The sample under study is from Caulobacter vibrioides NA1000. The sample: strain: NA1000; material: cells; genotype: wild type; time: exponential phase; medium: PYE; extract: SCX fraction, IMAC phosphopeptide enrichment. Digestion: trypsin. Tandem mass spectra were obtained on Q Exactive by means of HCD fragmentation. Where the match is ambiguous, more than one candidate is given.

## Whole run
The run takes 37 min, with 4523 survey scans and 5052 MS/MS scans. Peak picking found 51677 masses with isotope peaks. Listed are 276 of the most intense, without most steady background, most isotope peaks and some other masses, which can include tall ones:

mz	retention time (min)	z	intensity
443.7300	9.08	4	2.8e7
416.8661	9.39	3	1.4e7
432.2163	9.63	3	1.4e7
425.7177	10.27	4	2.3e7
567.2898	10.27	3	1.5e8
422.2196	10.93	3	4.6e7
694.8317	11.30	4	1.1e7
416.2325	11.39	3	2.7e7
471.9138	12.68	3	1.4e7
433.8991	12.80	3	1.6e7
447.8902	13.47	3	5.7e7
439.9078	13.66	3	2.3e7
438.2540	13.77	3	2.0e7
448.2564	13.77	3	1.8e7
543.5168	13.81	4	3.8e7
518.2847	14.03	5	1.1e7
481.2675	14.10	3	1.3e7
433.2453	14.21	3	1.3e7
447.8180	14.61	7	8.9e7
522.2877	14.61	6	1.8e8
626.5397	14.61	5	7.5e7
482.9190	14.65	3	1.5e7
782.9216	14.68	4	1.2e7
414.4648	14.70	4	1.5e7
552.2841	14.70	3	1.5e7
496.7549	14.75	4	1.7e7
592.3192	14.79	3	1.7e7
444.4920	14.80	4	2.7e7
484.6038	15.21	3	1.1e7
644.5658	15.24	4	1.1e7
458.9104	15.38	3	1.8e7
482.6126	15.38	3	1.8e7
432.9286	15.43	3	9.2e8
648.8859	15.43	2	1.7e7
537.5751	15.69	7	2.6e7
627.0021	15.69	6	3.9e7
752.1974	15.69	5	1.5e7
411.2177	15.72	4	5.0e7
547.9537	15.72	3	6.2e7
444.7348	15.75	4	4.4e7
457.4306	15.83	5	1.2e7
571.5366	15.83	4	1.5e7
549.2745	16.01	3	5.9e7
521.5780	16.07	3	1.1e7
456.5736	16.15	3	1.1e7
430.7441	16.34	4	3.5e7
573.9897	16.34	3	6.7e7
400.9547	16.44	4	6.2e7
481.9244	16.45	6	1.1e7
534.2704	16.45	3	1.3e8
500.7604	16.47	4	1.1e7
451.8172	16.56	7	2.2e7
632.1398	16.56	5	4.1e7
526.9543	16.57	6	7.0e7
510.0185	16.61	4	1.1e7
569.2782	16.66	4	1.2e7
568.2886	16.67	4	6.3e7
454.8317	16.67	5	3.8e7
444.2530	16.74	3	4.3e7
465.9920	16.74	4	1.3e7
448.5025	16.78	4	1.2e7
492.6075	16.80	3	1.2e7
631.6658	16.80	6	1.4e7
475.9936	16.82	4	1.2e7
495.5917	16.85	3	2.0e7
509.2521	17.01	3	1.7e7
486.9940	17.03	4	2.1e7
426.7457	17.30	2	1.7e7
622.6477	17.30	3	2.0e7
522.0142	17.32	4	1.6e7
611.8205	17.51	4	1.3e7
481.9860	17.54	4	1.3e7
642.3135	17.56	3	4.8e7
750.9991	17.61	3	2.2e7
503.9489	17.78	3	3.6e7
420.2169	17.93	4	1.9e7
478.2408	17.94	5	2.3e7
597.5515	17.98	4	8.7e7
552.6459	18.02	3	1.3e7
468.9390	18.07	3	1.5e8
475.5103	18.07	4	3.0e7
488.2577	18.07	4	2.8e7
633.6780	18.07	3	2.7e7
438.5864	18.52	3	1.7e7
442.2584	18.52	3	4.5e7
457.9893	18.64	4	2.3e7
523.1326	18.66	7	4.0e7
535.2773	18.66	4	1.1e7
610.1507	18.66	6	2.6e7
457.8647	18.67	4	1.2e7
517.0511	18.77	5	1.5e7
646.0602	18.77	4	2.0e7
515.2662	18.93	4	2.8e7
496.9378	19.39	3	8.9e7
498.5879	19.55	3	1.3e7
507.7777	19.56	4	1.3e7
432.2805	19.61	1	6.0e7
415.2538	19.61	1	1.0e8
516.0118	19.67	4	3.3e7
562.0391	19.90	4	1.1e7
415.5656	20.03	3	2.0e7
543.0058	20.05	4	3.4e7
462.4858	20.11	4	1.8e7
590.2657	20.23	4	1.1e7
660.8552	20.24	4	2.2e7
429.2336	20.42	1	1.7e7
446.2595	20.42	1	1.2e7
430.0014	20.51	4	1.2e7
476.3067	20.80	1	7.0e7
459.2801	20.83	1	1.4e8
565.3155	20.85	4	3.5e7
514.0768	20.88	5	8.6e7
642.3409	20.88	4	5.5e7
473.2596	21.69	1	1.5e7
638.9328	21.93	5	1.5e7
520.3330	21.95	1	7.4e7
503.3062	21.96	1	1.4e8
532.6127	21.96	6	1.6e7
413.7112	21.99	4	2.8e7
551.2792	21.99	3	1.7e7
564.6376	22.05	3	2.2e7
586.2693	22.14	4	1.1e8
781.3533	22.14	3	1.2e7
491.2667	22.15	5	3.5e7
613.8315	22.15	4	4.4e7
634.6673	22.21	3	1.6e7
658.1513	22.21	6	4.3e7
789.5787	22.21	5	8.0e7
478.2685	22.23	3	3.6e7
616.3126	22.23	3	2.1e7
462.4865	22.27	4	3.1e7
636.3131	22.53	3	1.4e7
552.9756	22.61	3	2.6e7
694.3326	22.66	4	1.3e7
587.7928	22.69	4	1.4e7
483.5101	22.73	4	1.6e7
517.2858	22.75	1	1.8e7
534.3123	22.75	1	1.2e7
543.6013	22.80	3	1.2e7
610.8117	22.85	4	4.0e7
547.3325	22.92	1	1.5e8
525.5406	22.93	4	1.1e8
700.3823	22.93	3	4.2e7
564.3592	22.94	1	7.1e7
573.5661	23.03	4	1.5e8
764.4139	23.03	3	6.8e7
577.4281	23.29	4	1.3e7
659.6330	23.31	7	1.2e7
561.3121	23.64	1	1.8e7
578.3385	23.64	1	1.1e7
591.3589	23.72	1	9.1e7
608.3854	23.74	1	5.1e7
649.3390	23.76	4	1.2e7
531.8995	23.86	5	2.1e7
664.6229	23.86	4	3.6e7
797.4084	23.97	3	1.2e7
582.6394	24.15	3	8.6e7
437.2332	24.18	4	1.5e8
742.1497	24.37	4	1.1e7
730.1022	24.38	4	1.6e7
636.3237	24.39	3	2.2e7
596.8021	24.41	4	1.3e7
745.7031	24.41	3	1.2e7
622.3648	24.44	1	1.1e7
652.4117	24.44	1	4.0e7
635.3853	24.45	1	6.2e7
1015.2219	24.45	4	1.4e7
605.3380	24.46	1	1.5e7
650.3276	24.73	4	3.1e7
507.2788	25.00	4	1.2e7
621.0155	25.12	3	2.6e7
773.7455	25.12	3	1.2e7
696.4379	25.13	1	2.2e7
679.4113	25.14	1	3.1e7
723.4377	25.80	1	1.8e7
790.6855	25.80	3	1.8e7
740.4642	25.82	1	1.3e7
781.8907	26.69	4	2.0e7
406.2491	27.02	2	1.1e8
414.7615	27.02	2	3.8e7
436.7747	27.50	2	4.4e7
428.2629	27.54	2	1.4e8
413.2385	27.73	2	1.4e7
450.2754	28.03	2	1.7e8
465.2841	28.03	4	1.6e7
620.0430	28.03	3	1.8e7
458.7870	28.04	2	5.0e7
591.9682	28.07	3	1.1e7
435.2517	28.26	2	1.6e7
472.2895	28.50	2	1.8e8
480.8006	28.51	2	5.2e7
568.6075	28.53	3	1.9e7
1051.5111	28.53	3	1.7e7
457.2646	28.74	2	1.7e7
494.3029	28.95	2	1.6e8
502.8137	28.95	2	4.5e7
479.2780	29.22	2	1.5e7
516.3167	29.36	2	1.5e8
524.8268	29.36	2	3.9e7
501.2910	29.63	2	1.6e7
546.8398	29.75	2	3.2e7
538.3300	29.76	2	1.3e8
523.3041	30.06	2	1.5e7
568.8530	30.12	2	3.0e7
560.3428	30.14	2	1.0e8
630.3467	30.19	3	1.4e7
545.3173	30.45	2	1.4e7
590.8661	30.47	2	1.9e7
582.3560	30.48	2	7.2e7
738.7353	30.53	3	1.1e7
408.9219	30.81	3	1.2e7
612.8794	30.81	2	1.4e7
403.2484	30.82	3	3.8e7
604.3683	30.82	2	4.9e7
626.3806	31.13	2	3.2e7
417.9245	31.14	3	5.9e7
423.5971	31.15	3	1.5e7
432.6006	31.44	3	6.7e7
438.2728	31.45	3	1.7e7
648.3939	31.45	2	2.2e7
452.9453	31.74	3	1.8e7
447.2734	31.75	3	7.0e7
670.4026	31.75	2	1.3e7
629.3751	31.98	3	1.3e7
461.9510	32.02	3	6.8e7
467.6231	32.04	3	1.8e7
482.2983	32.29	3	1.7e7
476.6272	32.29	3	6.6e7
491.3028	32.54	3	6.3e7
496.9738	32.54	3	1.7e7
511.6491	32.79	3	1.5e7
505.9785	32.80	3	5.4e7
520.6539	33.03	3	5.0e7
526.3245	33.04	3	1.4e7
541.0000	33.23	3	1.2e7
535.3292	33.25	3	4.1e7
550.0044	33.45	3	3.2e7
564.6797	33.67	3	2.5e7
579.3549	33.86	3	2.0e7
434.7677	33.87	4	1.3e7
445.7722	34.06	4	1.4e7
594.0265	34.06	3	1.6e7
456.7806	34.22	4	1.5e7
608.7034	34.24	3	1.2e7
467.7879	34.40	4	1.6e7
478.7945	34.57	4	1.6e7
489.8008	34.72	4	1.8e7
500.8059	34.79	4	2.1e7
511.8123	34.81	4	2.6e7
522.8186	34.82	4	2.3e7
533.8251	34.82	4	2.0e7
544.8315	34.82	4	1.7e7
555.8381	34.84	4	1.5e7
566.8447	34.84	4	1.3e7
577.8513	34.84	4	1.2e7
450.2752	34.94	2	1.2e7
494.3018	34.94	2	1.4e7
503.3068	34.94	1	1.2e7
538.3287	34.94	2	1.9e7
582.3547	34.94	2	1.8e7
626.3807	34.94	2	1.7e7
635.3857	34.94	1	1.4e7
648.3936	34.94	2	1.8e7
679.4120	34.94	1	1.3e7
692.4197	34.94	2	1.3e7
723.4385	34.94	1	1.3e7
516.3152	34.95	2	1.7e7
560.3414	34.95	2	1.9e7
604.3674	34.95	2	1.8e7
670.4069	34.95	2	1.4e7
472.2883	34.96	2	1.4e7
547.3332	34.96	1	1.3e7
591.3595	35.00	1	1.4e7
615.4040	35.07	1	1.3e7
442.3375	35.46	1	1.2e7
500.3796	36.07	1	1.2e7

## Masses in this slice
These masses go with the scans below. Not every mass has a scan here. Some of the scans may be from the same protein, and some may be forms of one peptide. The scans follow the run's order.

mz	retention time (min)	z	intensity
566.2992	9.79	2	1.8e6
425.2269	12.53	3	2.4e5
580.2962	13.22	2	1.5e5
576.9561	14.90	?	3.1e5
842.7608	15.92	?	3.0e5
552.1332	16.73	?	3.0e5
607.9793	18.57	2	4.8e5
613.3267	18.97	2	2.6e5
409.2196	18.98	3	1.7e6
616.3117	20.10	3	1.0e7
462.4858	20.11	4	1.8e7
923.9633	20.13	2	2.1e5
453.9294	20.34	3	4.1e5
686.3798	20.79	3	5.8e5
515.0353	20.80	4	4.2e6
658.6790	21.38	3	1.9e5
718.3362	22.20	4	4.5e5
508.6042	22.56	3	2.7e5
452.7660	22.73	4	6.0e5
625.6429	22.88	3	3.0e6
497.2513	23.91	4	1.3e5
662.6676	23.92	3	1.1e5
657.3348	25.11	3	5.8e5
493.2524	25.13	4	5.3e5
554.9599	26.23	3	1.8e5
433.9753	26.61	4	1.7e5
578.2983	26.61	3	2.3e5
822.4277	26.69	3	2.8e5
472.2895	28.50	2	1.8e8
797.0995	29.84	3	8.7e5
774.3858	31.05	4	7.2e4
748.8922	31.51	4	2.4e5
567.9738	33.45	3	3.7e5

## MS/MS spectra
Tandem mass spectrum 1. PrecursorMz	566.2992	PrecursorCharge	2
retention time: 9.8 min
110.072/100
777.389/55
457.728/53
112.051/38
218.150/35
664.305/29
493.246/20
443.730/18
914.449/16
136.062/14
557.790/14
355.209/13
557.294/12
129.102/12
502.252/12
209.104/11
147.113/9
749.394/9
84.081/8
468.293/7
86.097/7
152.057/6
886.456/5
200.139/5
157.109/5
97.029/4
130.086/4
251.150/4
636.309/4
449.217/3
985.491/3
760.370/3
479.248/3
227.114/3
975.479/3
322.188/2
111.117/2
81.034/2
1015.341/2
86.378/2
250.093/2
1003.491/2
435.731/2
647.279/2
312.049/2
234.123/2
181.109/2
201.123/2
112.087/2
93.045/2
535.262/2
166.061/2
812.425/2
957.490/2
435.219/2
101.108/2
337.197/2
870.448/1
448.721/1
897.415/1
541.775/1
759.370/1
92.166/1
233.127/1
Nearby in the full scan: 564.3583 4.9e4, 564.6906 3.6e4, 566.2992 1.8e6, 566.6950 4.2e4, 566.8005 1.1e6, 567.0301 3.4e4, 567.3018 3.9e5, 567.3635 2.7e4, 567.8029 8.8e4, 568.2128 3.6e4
What each peak is:
147.11: y1
218.15: y2
355.21: y3
468.29: y4
812.43: y8
535.26: b5
664.31: b6
777.39: b7
914.45: b8
457.73: b8^2
985.49: b9
493.25: b9^2
129.10: y1-H2O
130.09: y1-NH3
200.14: y2-H2O
201.12: y2-NH3
337.20: y3-H2O
479.25: y9-H2O^2
647.28: b6-NH3
760.37: b7-NH3
897.42: b8-NH3
448.72: b8-H2O^2
449.22: b8-NH3^2
636.31: a6
749.39: a7
886.46: a8
957.49: a9
557.29: precursor-H2O^2
557.79: precursor-NH3^2
181.11: HA-CO internal
209.10: HA internal
251.15: LH internal
322.19: LHA internal
84.08: imm(K-NH3)
86.10: imm(L/I)
101.11: imm(K)
110.07: imm(H)
112.09: imm(R-NH3)
Possible identities:
  RYASGELHAK 0.99

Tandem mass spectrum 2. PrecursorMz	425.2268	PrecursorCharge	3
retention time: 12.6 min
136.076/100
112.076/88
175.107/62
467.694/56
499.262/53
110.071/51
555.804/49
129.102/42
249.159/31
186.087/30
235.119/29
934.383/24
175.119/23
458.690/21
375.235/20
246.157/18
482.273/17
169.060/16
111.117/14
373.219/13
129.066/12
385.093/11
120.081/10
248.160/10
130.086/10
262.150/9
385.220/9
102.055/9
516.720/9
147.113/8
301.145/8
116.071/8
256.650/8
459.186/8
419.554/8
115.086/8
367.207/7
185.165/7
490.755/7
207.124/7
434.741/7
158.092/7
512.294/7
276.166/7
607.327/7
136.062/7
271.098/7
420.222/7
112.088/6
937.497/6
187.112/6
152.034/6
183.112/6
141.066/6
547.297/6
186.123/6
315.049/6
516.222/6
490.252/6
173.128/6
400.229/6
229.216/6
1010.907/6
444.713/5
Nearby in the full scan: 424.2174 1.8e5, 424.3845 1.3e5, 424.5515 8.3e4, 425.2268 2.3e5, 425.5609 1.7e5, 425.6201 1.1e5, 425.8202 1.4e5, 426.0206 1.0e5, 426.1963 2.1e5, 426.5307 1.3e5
What each peak is:
175.12: y1
262.15: y2
375.24: y3
512.29: y4
256.65: y4^2
434.74: y7^2
499.26: y8^2
555.80: y9^2
158.09: y1-NH3
490.25: y8-H2O^2
249.16: a2
419.55: precursor-NH3^3
102.06: imm(E)
110.07: imm(H)
112.09: imm(R-NH3)
136.08: imm(Y)
490.76: y8-H2O^2 iso1
Possible identities:
  YIERAEHLSR 0.99

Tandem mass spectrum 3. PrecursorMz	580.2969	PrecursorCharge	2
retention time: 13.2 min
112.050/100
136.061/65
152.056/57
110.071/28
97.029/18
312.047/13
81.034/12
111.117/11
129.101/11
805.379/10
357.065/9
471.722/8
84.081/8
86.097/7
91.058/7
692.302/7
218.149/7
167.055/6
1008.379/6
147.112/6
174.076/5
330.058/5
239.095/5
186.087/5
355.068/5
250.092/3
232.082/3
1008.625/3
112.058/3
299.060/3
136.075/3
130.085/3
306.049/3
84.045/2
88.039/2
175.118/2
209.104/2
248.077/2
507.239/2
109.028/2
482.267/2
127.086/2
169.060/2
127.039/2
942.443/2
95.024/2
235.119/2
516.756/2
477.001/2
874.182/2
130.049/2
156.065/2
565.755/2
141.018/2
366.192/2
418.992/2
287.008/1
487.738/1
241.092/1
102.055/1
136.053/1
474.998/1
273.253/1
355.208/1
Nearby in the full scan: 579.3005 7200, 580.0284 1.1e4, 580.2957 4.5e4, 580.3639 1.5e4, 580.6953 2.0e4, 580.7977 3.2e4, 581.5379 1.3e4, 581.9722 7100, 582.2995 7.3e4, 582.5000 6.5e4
What each peak is: no assignments
Possible identities: no confident match

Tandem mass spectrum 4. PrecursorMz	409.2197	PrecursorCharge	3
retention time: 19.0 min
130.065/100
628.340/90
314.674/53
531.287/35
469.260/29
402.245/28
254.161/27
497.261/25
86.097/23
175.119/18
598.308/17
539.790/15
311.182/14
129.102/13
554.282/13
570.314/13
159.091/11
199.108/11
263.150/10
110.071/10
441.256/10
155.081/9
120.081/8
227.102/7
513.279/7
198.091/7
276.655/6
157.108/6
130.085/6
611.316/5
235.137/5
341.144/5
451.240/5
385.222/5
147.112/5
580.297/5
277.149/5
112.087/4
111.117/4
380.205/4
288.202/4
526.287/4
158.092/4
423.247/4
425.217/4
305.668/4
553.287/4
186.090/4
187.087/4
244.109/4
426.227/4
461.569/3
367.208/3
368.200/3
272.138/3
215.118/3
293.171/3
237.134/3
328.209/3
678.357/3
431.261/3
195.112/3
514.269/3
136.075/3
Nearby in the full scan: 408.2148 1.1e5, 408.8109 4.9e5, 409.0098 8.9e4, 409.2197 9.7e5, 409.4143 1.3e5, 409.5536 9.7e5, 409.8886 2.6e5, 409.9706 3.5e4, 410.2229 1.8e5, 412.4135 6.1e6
What each peak is:
175.12: y1
288.20: y2
402.25: y3
531.29: y4
628.34: y5
314.67: y5^2
254.16: b2
311.18: b3
497.26: b4
598.31: b5
157.11: y1-H2O
158.09: y1-NH3
385.22: y3-NH3
513.28: y4-H2O
611.32: y5-NH3
305.67: y5-H2O^2
237.13: b2-NH3
293.17: b3-H2O
580.30: b5-H2O
570.31: a5
155.08: PG internal
199.11: TP internal
227.10: PE internal
244.11: GW internal
341.14: PEN internal
86.10: imm(L/I)
112.09: imm(R-NH3)
159.09: imm(W)
Possible identities:
  RPGWTPENLR 0.99

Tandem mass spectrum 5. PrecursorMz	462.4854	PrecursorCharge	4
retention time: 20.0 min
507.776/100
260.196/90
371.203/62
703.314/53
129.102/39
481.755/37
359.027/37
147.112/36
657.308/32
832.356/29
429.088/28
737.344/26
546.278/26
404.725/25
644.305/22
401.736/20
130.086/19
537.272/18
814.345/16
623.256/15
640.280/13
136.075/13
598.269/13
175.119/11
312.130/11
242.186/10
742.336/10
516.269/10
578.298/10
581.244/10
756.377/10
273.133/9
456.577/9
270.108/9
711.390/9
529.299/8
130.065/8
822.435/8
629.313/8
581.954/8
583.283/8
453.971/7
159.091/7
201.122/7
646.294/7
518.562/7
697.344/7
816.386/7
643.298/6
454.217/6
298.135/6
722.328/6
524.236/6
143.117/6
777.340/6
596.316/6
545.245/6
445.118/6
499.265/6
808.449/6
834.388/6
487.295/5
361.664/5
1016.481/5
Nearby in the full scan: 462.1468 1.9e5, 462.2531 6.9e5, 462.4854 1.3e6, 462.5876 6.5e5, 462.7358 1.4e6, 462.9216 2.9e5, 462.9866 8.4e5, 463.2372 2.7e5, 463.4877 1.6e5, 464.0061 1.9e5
What each peak is:
147.11: y1
260.20: y2
529.30: y5
481.76: y9^2
546.28: y10^2
516.27: y14^3
578.30: y15^3
657.31: b5
756.38: b6
129.10: y1-H2O
130.09: y1-NH3
242.19: y2-H2O
537.27: y10-H2O^2
640.28: b5-NH3
273.13: a2
629.31: a5
270.11: PGD internal
136.08: imm(Y)
159.09: imm(W)
Possible identities:
  NWRAEVEGGYRPGDLK 0.99

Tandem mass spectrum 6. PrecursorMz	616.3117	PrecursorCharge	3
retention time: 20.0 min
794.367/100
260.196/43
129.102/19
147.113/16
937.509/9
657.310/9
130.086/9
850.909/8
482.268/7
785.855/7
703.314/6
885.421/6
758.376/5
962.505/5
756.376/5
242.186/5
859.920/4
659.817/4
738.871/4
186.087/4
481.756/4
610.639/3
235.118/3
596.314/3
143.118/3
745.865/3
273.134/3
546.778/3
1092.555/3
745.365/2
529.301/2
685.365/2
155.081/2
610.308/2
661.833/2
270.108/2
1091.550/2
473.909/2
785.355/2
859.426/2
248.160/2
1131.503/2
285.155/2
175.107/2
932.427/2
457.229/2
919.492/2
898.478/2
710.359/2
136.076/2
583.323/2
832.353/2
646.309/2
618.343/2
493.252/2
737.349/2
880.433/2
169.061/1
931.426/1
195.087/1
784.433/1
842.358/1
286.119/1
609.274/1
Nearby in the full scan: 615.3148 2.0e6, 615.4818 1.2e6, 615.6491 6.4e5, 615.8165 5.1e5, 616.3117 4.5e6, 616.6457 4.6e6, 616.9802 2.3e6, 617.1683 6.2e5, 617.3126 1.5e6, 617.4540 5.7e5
The same neutral mass as scan 5, in a different charge state and at about the same time. The peaks in common include that scan's b5, b6, y1, y2, y5 and y9^2.
What each peak is:
147.11: y1
260.20: y2
529.30: y5
962.51: y9
481.76: y9^2
1091.55: y10
457.23: b3
657.31: b5
756.38: b6
885.42: b7
659.82: b11^2
794.37: b14^2
850.91: b15^2
129.10: y1-H2O
130.09: y1-NH3
242.19: y2-H2O
785.86: b14-NH3^2
273.13: a2
610.31: precursor-H2O^3
610.64: precursor-NH3^3
155.08: PG internal
270.11: PGD internal
136.08: imm(Y)
1092.56: y10 iso1
Possible identities:
  NWRAEVEGGYRPGDLK 0.90

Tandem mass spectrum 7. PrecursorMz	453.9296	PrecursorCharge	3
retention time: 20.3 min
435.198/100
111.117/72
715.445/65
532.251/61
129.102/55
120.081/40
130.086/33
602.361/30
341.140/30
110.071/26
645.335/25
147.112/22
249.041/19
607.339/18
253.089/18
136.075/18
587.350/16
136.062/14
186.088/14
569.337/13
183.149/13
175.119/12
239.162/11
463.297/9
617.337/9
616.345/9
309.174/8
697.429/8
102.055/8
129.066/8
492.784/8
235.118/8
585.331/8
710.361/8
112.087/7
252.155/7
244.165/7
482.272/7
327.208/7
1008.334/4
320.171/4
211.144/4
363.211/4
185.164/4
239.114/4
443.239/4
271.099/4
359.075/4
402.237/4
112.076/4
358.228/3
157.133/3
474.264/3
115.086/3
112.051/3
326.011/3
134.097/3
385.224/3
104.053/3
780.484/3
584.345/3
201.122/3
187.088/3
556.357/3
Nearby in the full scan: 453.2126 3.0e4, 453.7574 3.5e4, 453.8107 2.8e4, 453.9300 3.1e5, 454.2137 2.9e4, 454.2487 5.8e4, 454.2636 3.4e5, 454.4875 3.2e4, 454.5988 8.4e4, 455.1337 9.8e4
What each peak is:
147.11: y1
602.36: y5
715.45: y6
358.23: y6^2
463.30: y8^2
320.17: b2
435.20: b3
532.25: b4
645.34: b5
607.34: b10^2
129.10: y1-H2O
130.09: y1-NH3
584.35: y5-H2O
585.33: y5-NH3
697.43: y6-H2O
617.34: a5
183.15: PI-CO internal
211.14: PI internal
112.09: imm(R-NH3)
136.08: imm(Y)
Possible identities:
  RYDPILARLDK 0.99

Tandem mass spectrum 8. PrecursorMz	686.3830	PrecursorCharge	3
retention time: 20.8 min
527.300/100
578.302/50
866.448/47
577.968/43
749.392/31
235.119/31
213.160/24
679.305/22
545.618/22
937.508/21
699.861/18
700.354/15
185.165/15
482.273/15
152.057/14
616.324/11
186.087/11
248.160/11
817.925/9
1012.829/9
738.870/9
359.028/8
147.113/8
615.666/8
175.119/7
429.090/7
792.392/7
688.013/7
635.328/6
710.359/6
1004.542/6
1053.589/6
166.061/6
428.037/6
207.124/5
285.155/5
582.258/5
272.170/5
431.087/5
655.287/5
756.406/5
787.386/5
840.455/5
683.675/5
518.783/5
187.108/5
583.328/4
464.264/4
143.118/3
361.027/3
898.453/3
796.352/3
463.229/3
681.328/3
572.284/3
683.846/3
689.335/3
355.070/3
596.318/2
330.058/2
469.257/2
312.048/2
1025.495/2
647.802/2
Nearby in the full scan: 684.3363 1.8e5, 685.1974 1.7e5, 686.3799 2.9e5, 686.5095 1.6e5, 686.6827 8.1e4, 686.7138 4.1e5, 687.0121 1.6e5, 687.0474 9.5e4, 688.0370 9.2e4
What each peak is:
175.12: y1
1053.59: y11
527.30: y11^2
699.86: y14^2
749.39: y15^2
817.93: y16^2
866.45: y17^2
577.97: y17^3
615.67: y18^3
213.16: b2
1004.54: b9
518.78: y11-NH3^2
185.17: a2
463.23: PHVE internal
679.31: PHVETD internal
578.30: y17^3 iso1
Possible identities:
  LVIPHVETDPALRGQGAAGR 0.90

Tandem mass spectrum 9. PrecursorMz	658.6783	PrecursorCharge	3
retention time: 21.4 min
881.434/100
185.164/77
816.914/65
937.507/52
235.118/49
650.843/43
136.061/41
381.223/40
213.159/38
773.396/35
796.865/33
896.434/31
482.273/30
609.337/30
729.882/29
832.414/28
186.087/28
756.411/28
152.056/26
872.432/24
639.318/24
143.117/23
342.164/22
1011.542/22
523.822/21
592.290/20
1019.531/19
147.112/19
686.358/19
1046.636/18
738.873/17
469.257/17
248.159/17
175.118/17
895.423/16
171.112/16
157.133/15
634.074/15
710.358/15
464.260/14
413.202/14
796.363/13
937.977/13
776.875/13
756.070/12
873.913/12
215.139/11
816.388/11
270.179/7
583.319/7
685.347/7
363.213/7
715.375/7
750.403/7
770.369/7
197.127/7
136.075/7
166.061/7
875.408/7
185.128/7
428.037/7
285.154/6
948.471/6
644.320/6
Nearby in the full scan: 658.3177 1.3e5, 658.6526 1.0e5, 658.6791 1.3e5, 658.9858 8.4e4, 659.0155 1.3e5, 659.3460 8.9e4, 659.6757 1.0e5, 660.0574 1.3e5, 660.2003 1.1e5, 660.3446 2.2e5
What each peak is:
175.12: y1
650.84: y11^2
729.88: y13^2
773.40: y14^2
816.91: y15^2
881.43: y16^2
937.98: y17^2
213.16: b2
872.43: y16-H2O^2
185.16: a2
Possible identities:
  VLESSSAPHGGVVFFERR 0.90

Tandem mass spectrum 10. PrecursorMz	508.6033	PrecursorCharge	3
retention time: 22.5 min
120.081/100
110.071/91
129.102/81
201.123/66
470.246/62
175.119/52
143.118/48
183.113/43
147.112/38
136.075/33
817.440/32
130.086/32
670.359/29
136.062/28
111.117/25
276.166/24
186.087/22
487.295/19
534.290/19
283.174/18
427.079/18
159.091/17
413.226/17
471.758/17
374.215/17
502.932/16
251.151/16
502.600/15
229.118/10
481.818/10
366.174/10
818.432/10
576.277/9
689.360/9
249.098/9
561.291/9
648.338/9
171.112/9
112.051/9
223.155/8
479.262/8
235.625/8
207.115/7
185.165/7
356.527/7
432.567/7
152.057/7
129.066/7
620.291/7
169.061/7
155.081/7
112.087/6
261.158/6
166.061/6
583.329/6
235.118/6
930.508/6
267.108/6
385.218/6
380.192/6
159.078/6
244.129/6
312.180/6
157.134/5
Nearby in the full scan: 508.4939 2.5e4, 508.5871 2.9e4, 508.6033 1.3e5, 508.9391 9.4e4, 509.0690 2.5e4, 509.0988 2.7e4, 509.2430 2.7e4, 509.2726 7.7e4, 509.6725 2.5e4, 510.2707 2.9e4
What each peak is:
175.12: y1
276.17: y2
413.23: y3
207.12: y3^2
470.25: y4
235.63: y4^2
583.33: y5
670.36: y6
817.44: y7
930.51: y8
534.29: y9^2
648.34: y11^2
432.57: y11^3
229.12: b2
576.28: b5-H2O
689.36: b6-H2O
201.12: a2
502.60: precursor-H2O^3
502.93: precursor-NH3^3
143.12: LG-CO internal
171.11: LG internal
223.16: HL-CO internal
249.10: EH-H2O internal
251.15: HL internal
261.16: LF internal
267.11: EH internal
366.17: VEH internal
380.19: EHL internal
479.26: VEHL internal
110.07: imm(H)
112.09: imm(R-NH3)
120.08: imm(F)
Possible identities:
  EVVEHLFSLGHTR 0.99

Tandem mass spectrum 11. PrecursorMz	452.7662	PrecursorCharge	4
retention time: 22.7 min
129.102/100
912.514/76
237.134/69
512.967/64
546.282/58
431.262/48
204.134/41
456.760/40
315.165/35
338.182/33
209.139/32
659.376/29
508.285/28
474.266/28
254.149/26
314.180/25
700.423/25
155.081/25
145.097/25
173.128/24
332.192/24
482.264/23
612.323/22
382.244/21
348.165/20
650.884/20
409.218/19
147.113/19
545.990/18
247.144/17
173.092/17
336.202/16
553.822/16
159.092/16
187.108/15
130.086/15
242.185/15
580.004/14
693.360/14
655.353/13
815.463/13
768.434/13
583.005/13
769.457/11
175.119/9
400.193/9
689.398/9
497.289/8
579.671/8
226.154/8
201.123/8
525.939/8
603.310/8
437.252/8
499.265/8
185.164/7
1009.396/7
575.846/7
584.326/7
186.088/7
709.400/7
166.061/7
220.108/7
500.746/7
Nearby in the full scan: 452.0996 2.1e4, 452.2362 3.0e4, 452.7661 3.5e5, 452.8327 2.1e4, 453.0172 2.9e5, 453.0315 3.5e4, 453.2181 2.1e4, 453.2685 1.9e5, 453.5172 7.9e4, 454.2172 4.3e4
What each peak is:
147.11: y1
204.13: y2
332.19: y3
431.26: y4
546.28: y5
659.38: y6
815.46: y8
912.51: y9
456.76: y9^2
650.88: y12^2
700.42: y13^2
512.97: y14^3
545.99: y15^3
579.67: y16^3
173.09: b2
409.22: b4
508.29: b5
655.35: b6
768.43: b7
689.40: b13^2
129.10: y1-H2O
130.09: y1-NH3
187.11: y2-NH3
314.18: y3-H2O
315.17: y3-NH3
155.08: b2-H2O
254.15: b3-H2O
145.10: a2
173.13: TV-CO internal
186.09: QG internal
201.12: TV internal
209.14: VH-CO internal
226.15: KP internal
237.13: VH internal
242.19: LK internal
247.14: VF internal
336.20: VHV internal
338.18: TVH internal
382.24: KPGV internal
437.25: TVHV internal
482.26: PGVLD internal
497.29: HVFL internal
580.00: y16^3 iso1
Possible identities:
  ATVHVFLKPGVLDVQGK 0.99

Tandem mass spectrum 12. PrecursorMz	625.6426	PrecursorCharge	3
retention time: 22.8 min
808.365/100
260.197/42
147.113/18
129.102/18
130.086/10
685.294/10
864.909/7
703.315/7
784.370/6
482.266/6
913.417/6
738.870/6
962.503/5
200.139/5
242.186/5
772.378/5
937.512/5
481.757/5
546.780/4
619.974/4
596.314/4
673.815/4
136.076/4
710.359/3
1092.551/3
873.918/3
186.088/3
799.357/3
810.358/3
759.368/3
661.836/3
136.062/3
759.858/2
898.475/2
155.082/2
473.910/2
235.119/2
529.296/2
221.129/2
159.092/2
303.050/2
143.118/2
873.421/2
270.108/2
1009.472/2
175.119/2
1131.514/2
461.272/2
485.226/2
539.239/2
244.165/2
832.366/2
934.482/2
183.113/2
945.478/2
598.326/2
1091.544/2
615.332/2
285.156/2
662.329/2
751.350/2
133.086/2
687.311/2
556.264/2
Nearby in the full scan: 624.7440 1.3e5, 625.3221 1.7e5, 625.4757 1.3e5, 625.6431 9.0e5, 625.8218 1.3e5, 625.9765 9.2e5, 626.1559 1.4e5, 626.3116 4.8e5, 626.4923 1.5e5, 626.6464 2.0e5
Relative to scan 6, the neutral mass is about 27.99 Da heavier. The peaks in common include that scan's y1, y2, y5, y9, y9^2 and y10. Moved by the same mass, divided by the ion's charge: scan 6's b3 to 485.23, b5 to 685.29, b6 to 784.37, b7 to 913.42, b11^2 to 673.82.
What each peak is:
147.11: y1
260.20: y2
529.30: y5
962.50: y9
481.76: y9^2
1091.54: y10
485.23: b3
556.26: b4
685.29: b5
784.37: b6
913.42: b7
673.82: b11^2
808.37: b14^2
864.91: b15^2
129.10: y1-H2O
130.09: y1-NH3
242.19: y2-H2O
945.48: y9-NH3
539.24: b4-NH3
799.36: b14-H2O^2
619.97: precursor-NH3^3
155.08: PG internal
270.11: PGD internal
136.08: imm(Y)
159.09: imm(W)
Possible identities:
  [+27.9949]-NWRAEVEGGYRPGDLK 0.85
  something unlisted 0.15

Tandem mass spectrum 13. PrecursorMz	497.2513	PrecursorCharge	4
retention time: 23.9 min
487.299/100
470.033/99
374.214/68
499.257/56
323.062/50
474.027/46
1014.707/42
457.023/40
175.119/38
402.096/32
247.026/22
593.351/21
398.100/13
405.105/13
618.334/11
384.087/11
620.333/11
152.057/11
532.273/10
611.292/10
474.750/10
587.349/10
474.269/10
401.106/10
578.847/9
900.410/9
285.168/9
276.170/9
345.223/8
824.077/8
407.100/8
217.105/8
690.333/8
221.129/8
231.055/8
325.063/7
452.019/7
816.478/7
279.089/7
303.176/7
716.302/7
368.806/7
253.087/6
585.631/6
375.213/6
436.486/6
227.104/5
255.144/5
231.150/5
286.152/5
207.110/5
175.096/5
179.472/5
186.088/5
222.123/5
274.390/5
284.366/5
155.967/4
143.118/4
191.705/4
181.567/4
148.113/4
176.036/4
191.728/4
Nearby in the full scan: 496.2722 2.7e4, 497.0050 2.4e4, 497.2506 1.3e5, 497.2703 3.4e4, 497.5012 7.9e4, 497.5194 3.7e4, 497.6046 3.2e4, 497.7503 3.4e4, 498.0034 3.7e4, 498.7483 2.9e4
What each peak is:
175.12: y1
303.18: y2
374.21: y3
487.30: y4
618.33: y5
276.17: b2
611.29: b10^2
285.17: y2-H2O
286.15: y2-NH3
345.22: a3
Possible identities:
  KFPM[+15.9949]LSKDEEFMLAQR 0.85
  something unlisted 0.15

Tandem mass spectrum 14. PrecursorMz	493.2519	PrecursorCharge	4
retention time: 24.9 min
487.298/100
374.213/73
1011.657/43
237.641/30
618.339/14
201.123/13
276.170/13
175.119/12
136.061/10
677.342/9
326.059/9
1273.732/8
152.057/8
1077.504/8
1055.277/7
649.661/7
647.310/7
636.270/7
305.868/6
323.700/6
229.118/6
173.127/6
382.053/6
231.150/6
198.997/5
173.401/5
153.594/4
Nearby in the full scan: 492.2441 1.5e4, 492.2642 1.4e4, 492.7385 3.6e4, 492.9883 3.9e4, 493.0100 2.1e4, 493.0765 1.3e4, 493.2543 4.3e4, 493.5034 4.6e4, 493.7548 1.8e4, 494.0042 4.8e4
Compared with scan 13, the neutral mass is about 16.00 Da lighter. Shared peaks include that scan's b2, y1, y3, y4 and y5.
What each peak is:
175.12: y1
374.21: y3
487.30: y4
618.34: y5
276.17: b2
173.13: LS-CO internal
201.12: LS internal
Possible identities:
  KFPMLSKDEEFMLAQR 0.90

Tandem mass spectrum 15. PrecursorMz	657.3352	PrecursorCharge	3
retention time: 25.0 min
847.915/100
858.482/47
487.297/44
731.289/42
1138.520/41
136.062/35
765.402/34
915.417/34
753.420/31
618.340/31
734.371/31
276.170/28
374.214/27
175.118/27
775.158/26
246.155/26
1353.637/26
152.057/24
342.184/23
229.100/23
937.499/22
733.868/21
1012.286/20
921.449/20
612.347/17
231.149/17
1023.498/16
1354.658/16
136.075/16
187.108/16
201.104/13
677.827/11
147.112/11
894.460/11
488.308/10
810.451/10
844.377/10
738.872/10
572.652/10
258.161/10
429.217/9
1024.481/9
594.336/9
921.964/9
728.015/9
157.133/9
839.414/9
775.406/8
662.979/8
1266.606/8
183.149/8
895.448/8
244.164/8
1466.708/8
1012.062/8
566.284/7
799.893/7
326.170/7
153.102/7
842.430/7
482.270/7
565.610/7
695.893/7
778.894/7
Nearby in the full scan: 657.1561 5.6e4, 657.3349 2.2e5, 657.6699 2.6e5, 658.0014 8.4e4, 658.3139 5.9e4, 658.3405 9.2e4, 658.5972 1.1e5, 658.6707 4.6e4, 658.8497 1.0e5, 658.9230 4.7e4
Same neutral mass as scan 14, at another charge and at about the same time. The peaks in common include that scan's b2, y1, y3, y4 and y5.
What each peak is:
175.12: y1
374.21: y3
487.30: y4
618.34: y5
765.40: y6
894.46: y7
1023.50: y8
1138.52: y9
1266.61: y10
1353.64: y11
1466.71: y12
733.87: y12^2
847.92: y14^2
565.61: y14^3
921.45: y15^2
276.17: b2
839.41: y14-NH3^2
258.16: b2-H2O
342.18: PML internal
429.22: PMLS internal
734.37: y12^2 iso1
Possible identities:
  KFPMLSKDEEFMLAQR 0.99

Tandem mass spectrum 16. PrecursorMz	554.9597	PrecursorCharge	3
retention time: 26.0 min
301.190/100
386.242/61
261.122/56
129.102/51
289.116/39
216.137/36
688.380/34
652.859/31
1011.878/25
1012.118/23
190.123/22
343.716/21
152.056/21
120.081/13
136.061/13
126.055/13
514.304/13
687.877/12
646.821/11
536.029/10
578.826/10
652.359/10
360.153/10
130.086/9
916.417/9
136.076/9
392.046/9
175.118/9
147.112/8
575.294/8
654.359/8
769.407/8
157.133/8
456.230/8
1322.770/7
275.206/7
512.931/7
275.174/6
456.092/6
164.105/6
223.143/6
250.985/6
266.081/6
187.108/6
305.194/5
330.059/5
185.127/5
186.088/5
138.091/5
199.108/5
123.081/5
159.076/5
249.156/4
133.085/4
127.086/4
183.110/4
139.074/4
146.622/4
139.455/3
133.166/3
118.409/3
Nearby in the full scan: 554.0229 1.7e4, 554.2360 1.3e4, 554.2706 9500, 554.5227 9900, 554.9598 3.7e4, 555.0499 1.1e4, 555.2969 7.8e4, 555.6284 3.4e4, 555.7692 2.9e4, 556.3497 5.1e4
What each peak is: no assignments
Possible identities: no reliable match

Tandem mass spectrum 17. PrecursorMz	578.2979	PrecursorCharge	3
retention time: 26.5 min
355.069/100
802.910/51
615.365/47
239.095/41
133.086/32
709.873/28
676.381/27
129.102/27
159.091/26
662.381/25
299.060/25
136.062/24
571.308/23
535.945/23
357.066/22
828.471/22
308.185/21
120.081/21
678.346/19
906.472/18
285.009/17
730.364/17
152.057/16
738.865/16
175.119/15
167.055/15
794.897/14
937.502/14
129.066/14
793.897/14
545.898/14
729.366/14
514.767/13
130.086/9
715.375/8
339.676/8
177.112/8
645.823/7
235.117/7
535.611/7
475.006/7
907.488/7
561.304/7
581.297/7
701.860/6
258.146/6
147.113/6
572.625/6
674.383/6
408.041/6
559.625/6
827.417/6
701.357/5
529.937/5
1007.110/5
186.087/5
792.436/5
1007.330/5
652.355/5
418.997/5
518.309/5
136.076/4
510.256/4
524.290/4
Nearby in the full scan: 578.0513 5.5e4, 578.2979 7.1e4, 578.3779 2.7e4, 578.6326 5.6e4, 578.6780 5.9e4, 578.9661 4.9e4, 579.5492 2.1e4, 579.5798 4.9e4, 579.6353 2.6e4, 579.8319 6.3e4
What each peak is:
147.11: y1
561.30: y4
674.38: y5
906.47: y7
652.36: y10^2
709.87: y11^2
802.91: y12^2
535.61: y12^3
129.07: b2
827.42: b7
729.37: b12^2
793.90: b13^2
129.10: y1-H2O
130.09: y1-NH3
258.15: y2-H2O
701.36: y11-NH3^2
572.63: precursor-NH3^3
159.09: imm(W)
701.86: y11-NH3^2 iso1
Possible identities:
  GAWDRLQTMLREEK 0.99

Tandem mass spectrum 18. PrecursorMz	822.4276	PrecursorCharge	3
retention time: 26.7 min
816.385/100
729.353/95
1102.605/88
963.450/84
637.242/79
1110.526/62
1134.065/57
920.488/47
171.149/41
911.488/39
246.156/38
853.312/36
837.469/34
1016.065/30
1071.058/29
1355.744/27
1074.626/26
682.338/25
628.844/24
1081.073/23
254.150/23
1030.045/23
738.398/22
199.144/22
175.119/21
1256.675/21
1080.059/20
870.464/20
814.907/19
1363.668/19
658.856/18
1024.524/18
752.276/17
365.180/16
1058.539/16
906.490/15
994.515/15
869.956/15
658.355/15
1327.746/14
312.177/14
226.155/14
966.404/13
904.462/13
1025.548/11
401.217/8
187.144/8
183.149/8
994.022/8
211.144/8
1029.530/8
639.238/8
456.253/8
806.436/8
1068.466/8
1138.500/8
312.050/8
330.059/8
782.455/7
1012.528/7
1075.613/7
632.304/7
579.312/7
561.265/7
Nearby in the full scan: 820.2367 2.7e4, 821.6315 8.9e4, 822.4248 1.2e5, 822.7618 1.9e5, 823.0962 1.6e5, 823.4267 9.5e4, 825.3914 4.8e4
What each peak is:
175.12: y1
561.27: y4
632.30: y5
729.35: y6
365.18: y6^2
816.39: y7
963.45: y8
1110.53: y9
1363.67: y12
682.34: y12^2
814.91: y15^2
1134.07: y20^2
199.14: b2
738.40: b6
837.47: b7
1102.61: b10
1256.68: b12
628.84: b12^2
1355.74: b13
401.22: b4-H2O
171.15: a2
1327.75: a13
254.15: PGV internal
Possible identities:
  VVGYYRVPPAPGVFFSPAQEER 0.99

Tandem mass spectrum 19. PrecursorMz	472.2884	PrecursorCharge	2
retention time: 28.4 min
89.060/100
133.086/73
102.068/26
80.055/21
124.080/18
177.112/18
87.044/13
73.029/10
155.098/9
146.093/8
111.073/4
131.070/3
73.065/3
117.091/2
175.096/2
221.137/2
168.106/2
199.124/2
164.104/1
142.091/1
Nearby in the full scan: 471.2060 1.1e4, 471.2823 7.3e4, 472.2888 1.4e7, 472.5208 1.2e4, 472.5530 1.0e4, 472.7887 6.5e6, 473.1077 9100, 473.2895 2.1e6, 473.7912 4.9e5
What each peak is: no assignments
Possible identities: unassigned

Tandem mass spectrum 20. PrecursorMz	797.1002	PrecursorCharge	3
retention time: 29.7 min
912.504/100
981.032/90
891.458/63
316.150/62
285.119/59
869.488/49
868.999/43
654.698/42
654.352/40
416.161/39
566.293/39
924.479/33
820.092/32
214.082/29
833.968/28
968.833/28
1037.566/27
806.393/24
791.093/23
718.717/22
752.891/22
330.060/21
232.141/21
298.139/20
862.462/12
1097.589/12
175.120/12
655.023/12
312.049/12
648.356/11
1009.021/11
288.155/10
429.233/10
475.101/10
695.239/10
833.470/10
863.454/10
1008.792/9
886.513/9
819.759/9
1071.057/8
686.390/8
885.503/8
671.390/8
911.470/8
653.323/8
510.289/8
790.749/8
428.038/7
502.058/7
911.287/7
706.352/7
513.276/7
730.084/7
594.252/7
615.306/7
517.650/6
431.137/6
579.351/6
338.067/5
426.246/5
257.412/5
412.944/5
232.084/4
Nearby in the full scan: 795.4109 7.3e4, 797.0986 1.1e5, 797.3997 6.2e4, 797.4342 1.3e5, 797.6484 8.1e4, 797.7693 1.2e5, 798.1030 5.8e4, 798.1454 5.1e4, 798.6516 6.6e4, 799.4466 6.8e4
What each peak is:
175.12: y1
232.14: y2
885.50: y9
1097.59: y11
833.47: y16^2
869.00: y17^2
912.50: y18^2
981.03: y19^2
1037.57: y20^2
316.15: b3
429.23: b4
566.29: b5
653.32: b6
752.89: b14^2
298.14: b3-H2O
706.35: b7-H2O
1071.06: b21-NH3^2
288.16: a3
791.09: precursor-H2O^3
886.51: y9 iso1
Possible identities:
  [+27.9949]-SSLLHSAGLLERPDAGLVALEGR 0.40
  something unlisted 0.60

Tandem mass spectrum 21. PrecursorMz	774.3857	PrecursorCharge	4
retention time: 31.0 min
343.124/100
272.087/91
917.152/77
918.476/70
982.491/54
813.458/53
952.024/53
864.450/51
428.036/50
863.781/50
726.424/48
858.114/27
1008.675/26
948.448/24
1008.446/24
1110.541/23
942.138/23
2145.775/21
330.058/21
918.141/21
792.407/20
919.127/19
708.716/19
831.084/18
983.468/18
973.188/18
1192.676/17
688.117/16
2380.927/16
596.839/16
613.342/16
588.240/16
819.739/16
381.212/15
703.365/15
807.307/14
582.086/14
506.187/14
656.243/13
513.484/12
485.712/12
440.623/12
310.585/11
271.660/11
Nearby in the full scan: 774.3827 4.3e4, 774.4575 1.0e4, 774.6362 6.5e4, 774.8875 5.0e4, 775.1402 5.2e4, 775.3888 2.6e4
What each peak is:
1192.68: y11
596.84: y11^2
952.02: y18^2
792.41: y22^3
863.78: y24^3
918.14: y25^3
272.09: b3
343.12: b4
506.19: b5
983.47: b28^3
Possible identities:
  [+27.9949]-GGEAYVDYAHTPDGLQTVLEALRPHTAGK 0.35
  something unlisted 0.65

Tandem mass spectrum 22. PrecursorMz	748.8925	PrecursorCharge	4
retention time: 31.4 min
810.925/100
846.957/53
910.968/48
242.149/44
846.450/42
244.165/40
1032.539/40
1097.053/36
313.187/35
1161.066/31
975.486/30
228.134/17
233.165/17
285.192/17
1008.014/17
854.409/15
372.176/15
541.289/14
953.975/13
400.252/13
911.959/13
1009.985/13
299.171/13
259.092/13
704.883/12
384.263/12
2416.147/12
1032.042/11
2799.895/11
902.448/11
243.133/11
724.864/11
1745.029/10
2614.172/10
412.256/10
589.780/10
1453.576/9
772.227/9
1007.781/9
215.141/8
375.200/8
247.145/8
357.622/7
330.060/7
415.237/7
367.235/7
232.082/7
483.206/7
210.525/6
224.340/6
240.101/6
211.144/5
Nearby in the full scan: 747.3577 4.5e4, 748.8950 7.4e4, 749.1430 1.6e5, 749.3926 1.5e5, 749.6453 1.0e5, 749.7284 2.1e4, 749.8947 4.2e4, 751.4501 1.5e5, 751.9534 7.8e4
What each peak is:
244.17: y2
400.25: y4
704.88: y13^2
810.93: y15^2
846.45: y16^2
910.97: y17^2
975.49: y18^2
1032.04: y19^2
1161.07: y21^2
242.15: b3
313.19: b4
412.26: b5
902.45: y17-NH3^2
285.19: a4
215.14: IE-CO internal
228.13: GAV internal
243.13: IE internal
247.15: VF internal
259.09: EE internal
372.18: IEE internal
375.20: GAVF internal
846.96: y16^2 iso1
Possible identities:
  ALGAVFIEELEEAPDDRPVVFSAHGVPK 0.90

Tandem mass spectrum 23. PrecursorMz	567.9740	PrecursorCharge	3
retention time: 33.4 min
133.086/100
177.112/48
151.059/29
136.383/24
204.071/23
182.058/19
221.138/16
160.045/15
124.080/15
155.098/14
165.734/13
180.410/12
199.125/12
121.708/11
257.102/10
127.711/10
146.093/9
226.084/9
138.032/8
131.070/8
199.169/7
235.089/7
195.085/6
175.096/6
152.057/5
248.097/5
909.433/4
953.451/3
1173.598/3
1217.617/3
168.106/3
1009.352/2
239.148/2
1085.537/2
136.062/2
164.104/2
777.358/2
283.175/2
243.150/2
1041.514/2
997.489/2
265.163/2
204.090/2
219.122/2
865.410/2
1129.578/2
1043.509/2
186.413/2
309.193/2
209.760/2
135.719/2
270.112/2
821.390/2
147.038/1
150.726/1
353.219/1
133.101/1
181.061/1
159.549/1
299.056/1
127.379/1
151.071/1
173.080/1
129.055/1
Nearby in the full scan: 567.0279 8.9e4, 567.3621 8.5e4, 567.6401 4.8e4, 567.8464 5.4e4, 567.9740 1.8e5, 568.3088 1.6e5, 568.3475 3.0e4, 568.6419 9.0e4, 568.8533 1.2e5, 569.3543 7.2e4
What each peak is: no assignments
Possible identities: none found

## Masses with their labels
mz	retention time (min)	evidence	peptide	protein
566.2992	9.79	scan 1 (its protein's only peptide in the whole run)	RYASGELHAK	Fructose-1,6-bisphosphate aldolase (A0A0H3CBD8) (rests on one peptide)
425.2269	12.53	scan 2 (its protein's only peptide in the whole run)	YIERAEHLSR	AlphaE superfamily protein (A0A0H3C9Z8) (rests on one peptide)
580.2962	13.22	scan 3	unlabelled	-
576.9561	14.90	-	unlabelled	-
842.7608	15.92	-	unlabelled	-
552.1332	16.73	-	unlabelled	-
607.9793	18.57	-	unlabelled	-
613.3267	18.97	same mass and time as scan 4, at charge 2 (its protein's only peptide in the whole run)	RPGWTPENLR	phosphoserine transaminase (A0A0H3CCZ2) (rests on one peptide)
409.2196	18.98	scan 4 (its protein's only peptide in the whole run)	RPGWTPENLR	phosphoserine transaminase (A0A0H3CCZ2) (rests on one peptide)
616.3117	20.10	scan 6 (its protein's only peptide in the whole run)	NWRAEVEGGYRPGDLK	Outer membrane protein (A0A0H3CCM9) (rests on one peptide)
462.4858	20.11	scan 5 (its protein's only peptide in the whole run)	NWRAEVEGGYRPGDLK	Outer membrane protein (A0A0H3CCM9) (rests on one peptide)
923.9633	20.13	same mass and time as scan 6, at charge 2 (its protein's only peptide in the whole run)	NWRAEVEGGYRPGDLK	Outer membrane protein (A0A0H3CCM9) (rests on one peptide)
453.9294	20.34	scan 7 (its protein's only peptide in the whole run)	RYDPILARLDK	DUF885 domain-containing protein (A0A0H3CCY9) (rests on one peptide)
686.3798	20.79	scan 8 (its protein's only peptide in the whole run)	LVIPHVETDPALRGQGAAGR	Acetyltransferase (A0A0H3C869) (rests on one peptide)
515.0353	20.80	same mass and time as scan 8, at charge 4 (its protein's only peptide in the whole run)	LVIPHVETDPALRGQGAAGR	Acetyltransferase (A0A0H3C869) (rests on one peptide)
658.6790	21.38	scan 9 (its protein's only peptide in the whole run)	VLESSSAPHGGVVFFERR	DUF2794 domain-containing protein (A0A0H3CCI8) (rests on one peptide)
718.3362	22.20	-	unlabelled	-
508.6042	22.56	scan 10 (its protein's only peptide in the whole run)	EVVEHLFSLGHTR	LacI-family transcriptional regulator (A0A0H3C5A4) (rests on one peptide)
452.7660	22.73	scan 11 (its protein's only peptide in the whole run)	ATVHVFLKPGVLDVQGK	purS (rests on one peptide)
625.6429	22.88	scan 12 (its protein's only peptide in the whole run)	[+27.9949]-NWRAEVEGGYRPGDLK	Outer membrane protein (A0A0H3CCM9) (rests on one peptide)
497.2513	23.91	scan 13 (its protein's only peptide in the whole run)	KFPM[+15.9949]LSKDEEFMLAQR	rpoH (rests on one peptide)
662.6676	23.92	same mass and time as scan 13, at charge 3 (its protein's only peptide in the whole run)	KFPM[+15.9949]LSKDEEFMLAQR	rpoH (rests on one peptide)
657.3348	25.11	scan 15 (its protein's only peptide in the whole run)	KFPMLSKDEEFMLAQR	rpoH (rests on one peptide)
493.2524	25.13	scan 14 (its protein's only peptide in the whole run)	KFPMLSKDEEFMLAQR	rpoH (rests on one peptide)
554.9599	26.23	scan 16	unlabelled	-
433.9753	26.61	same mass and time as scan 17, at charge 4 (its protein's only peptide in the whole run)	GAWDRLQTMLREEK	rsaD (rests on one peptide)
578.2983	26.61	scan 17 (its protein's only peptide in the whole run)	GAWDRLQTMLREEK	rsaD (rests on one peptide)
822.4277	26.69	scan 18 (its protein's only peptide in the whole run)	VVGYYRVPPAPGVFFSPAQEER	DNA integration/recombination/inversion protein (A0A0H3CF19) (rests on one peptide)
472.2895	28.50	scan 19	probably a PEG-type polymer or detergent, in a series 44.026 Da apart in neutral mass	-
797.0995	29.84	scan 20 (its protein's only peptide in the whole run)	[+27.9949]-SSLLHSAGLLERPDAGLVALEGR (only a guess)	lolD2, if the peptide is right (rests on one peptide)
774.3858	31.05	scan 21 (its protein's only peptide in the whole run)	[+27.9949]-GGEAYVDYAHTPDGLQTVLEALRPHTAGK (only a guess)	murE, if the peptide is right (rests on one peptide)
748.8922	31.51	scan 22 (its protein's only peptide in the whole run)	ALGAVFIEELEEAPDDRPVVFSAHGVPK	ispH (rests on one peptide)
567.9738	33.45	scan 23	unlabelled	-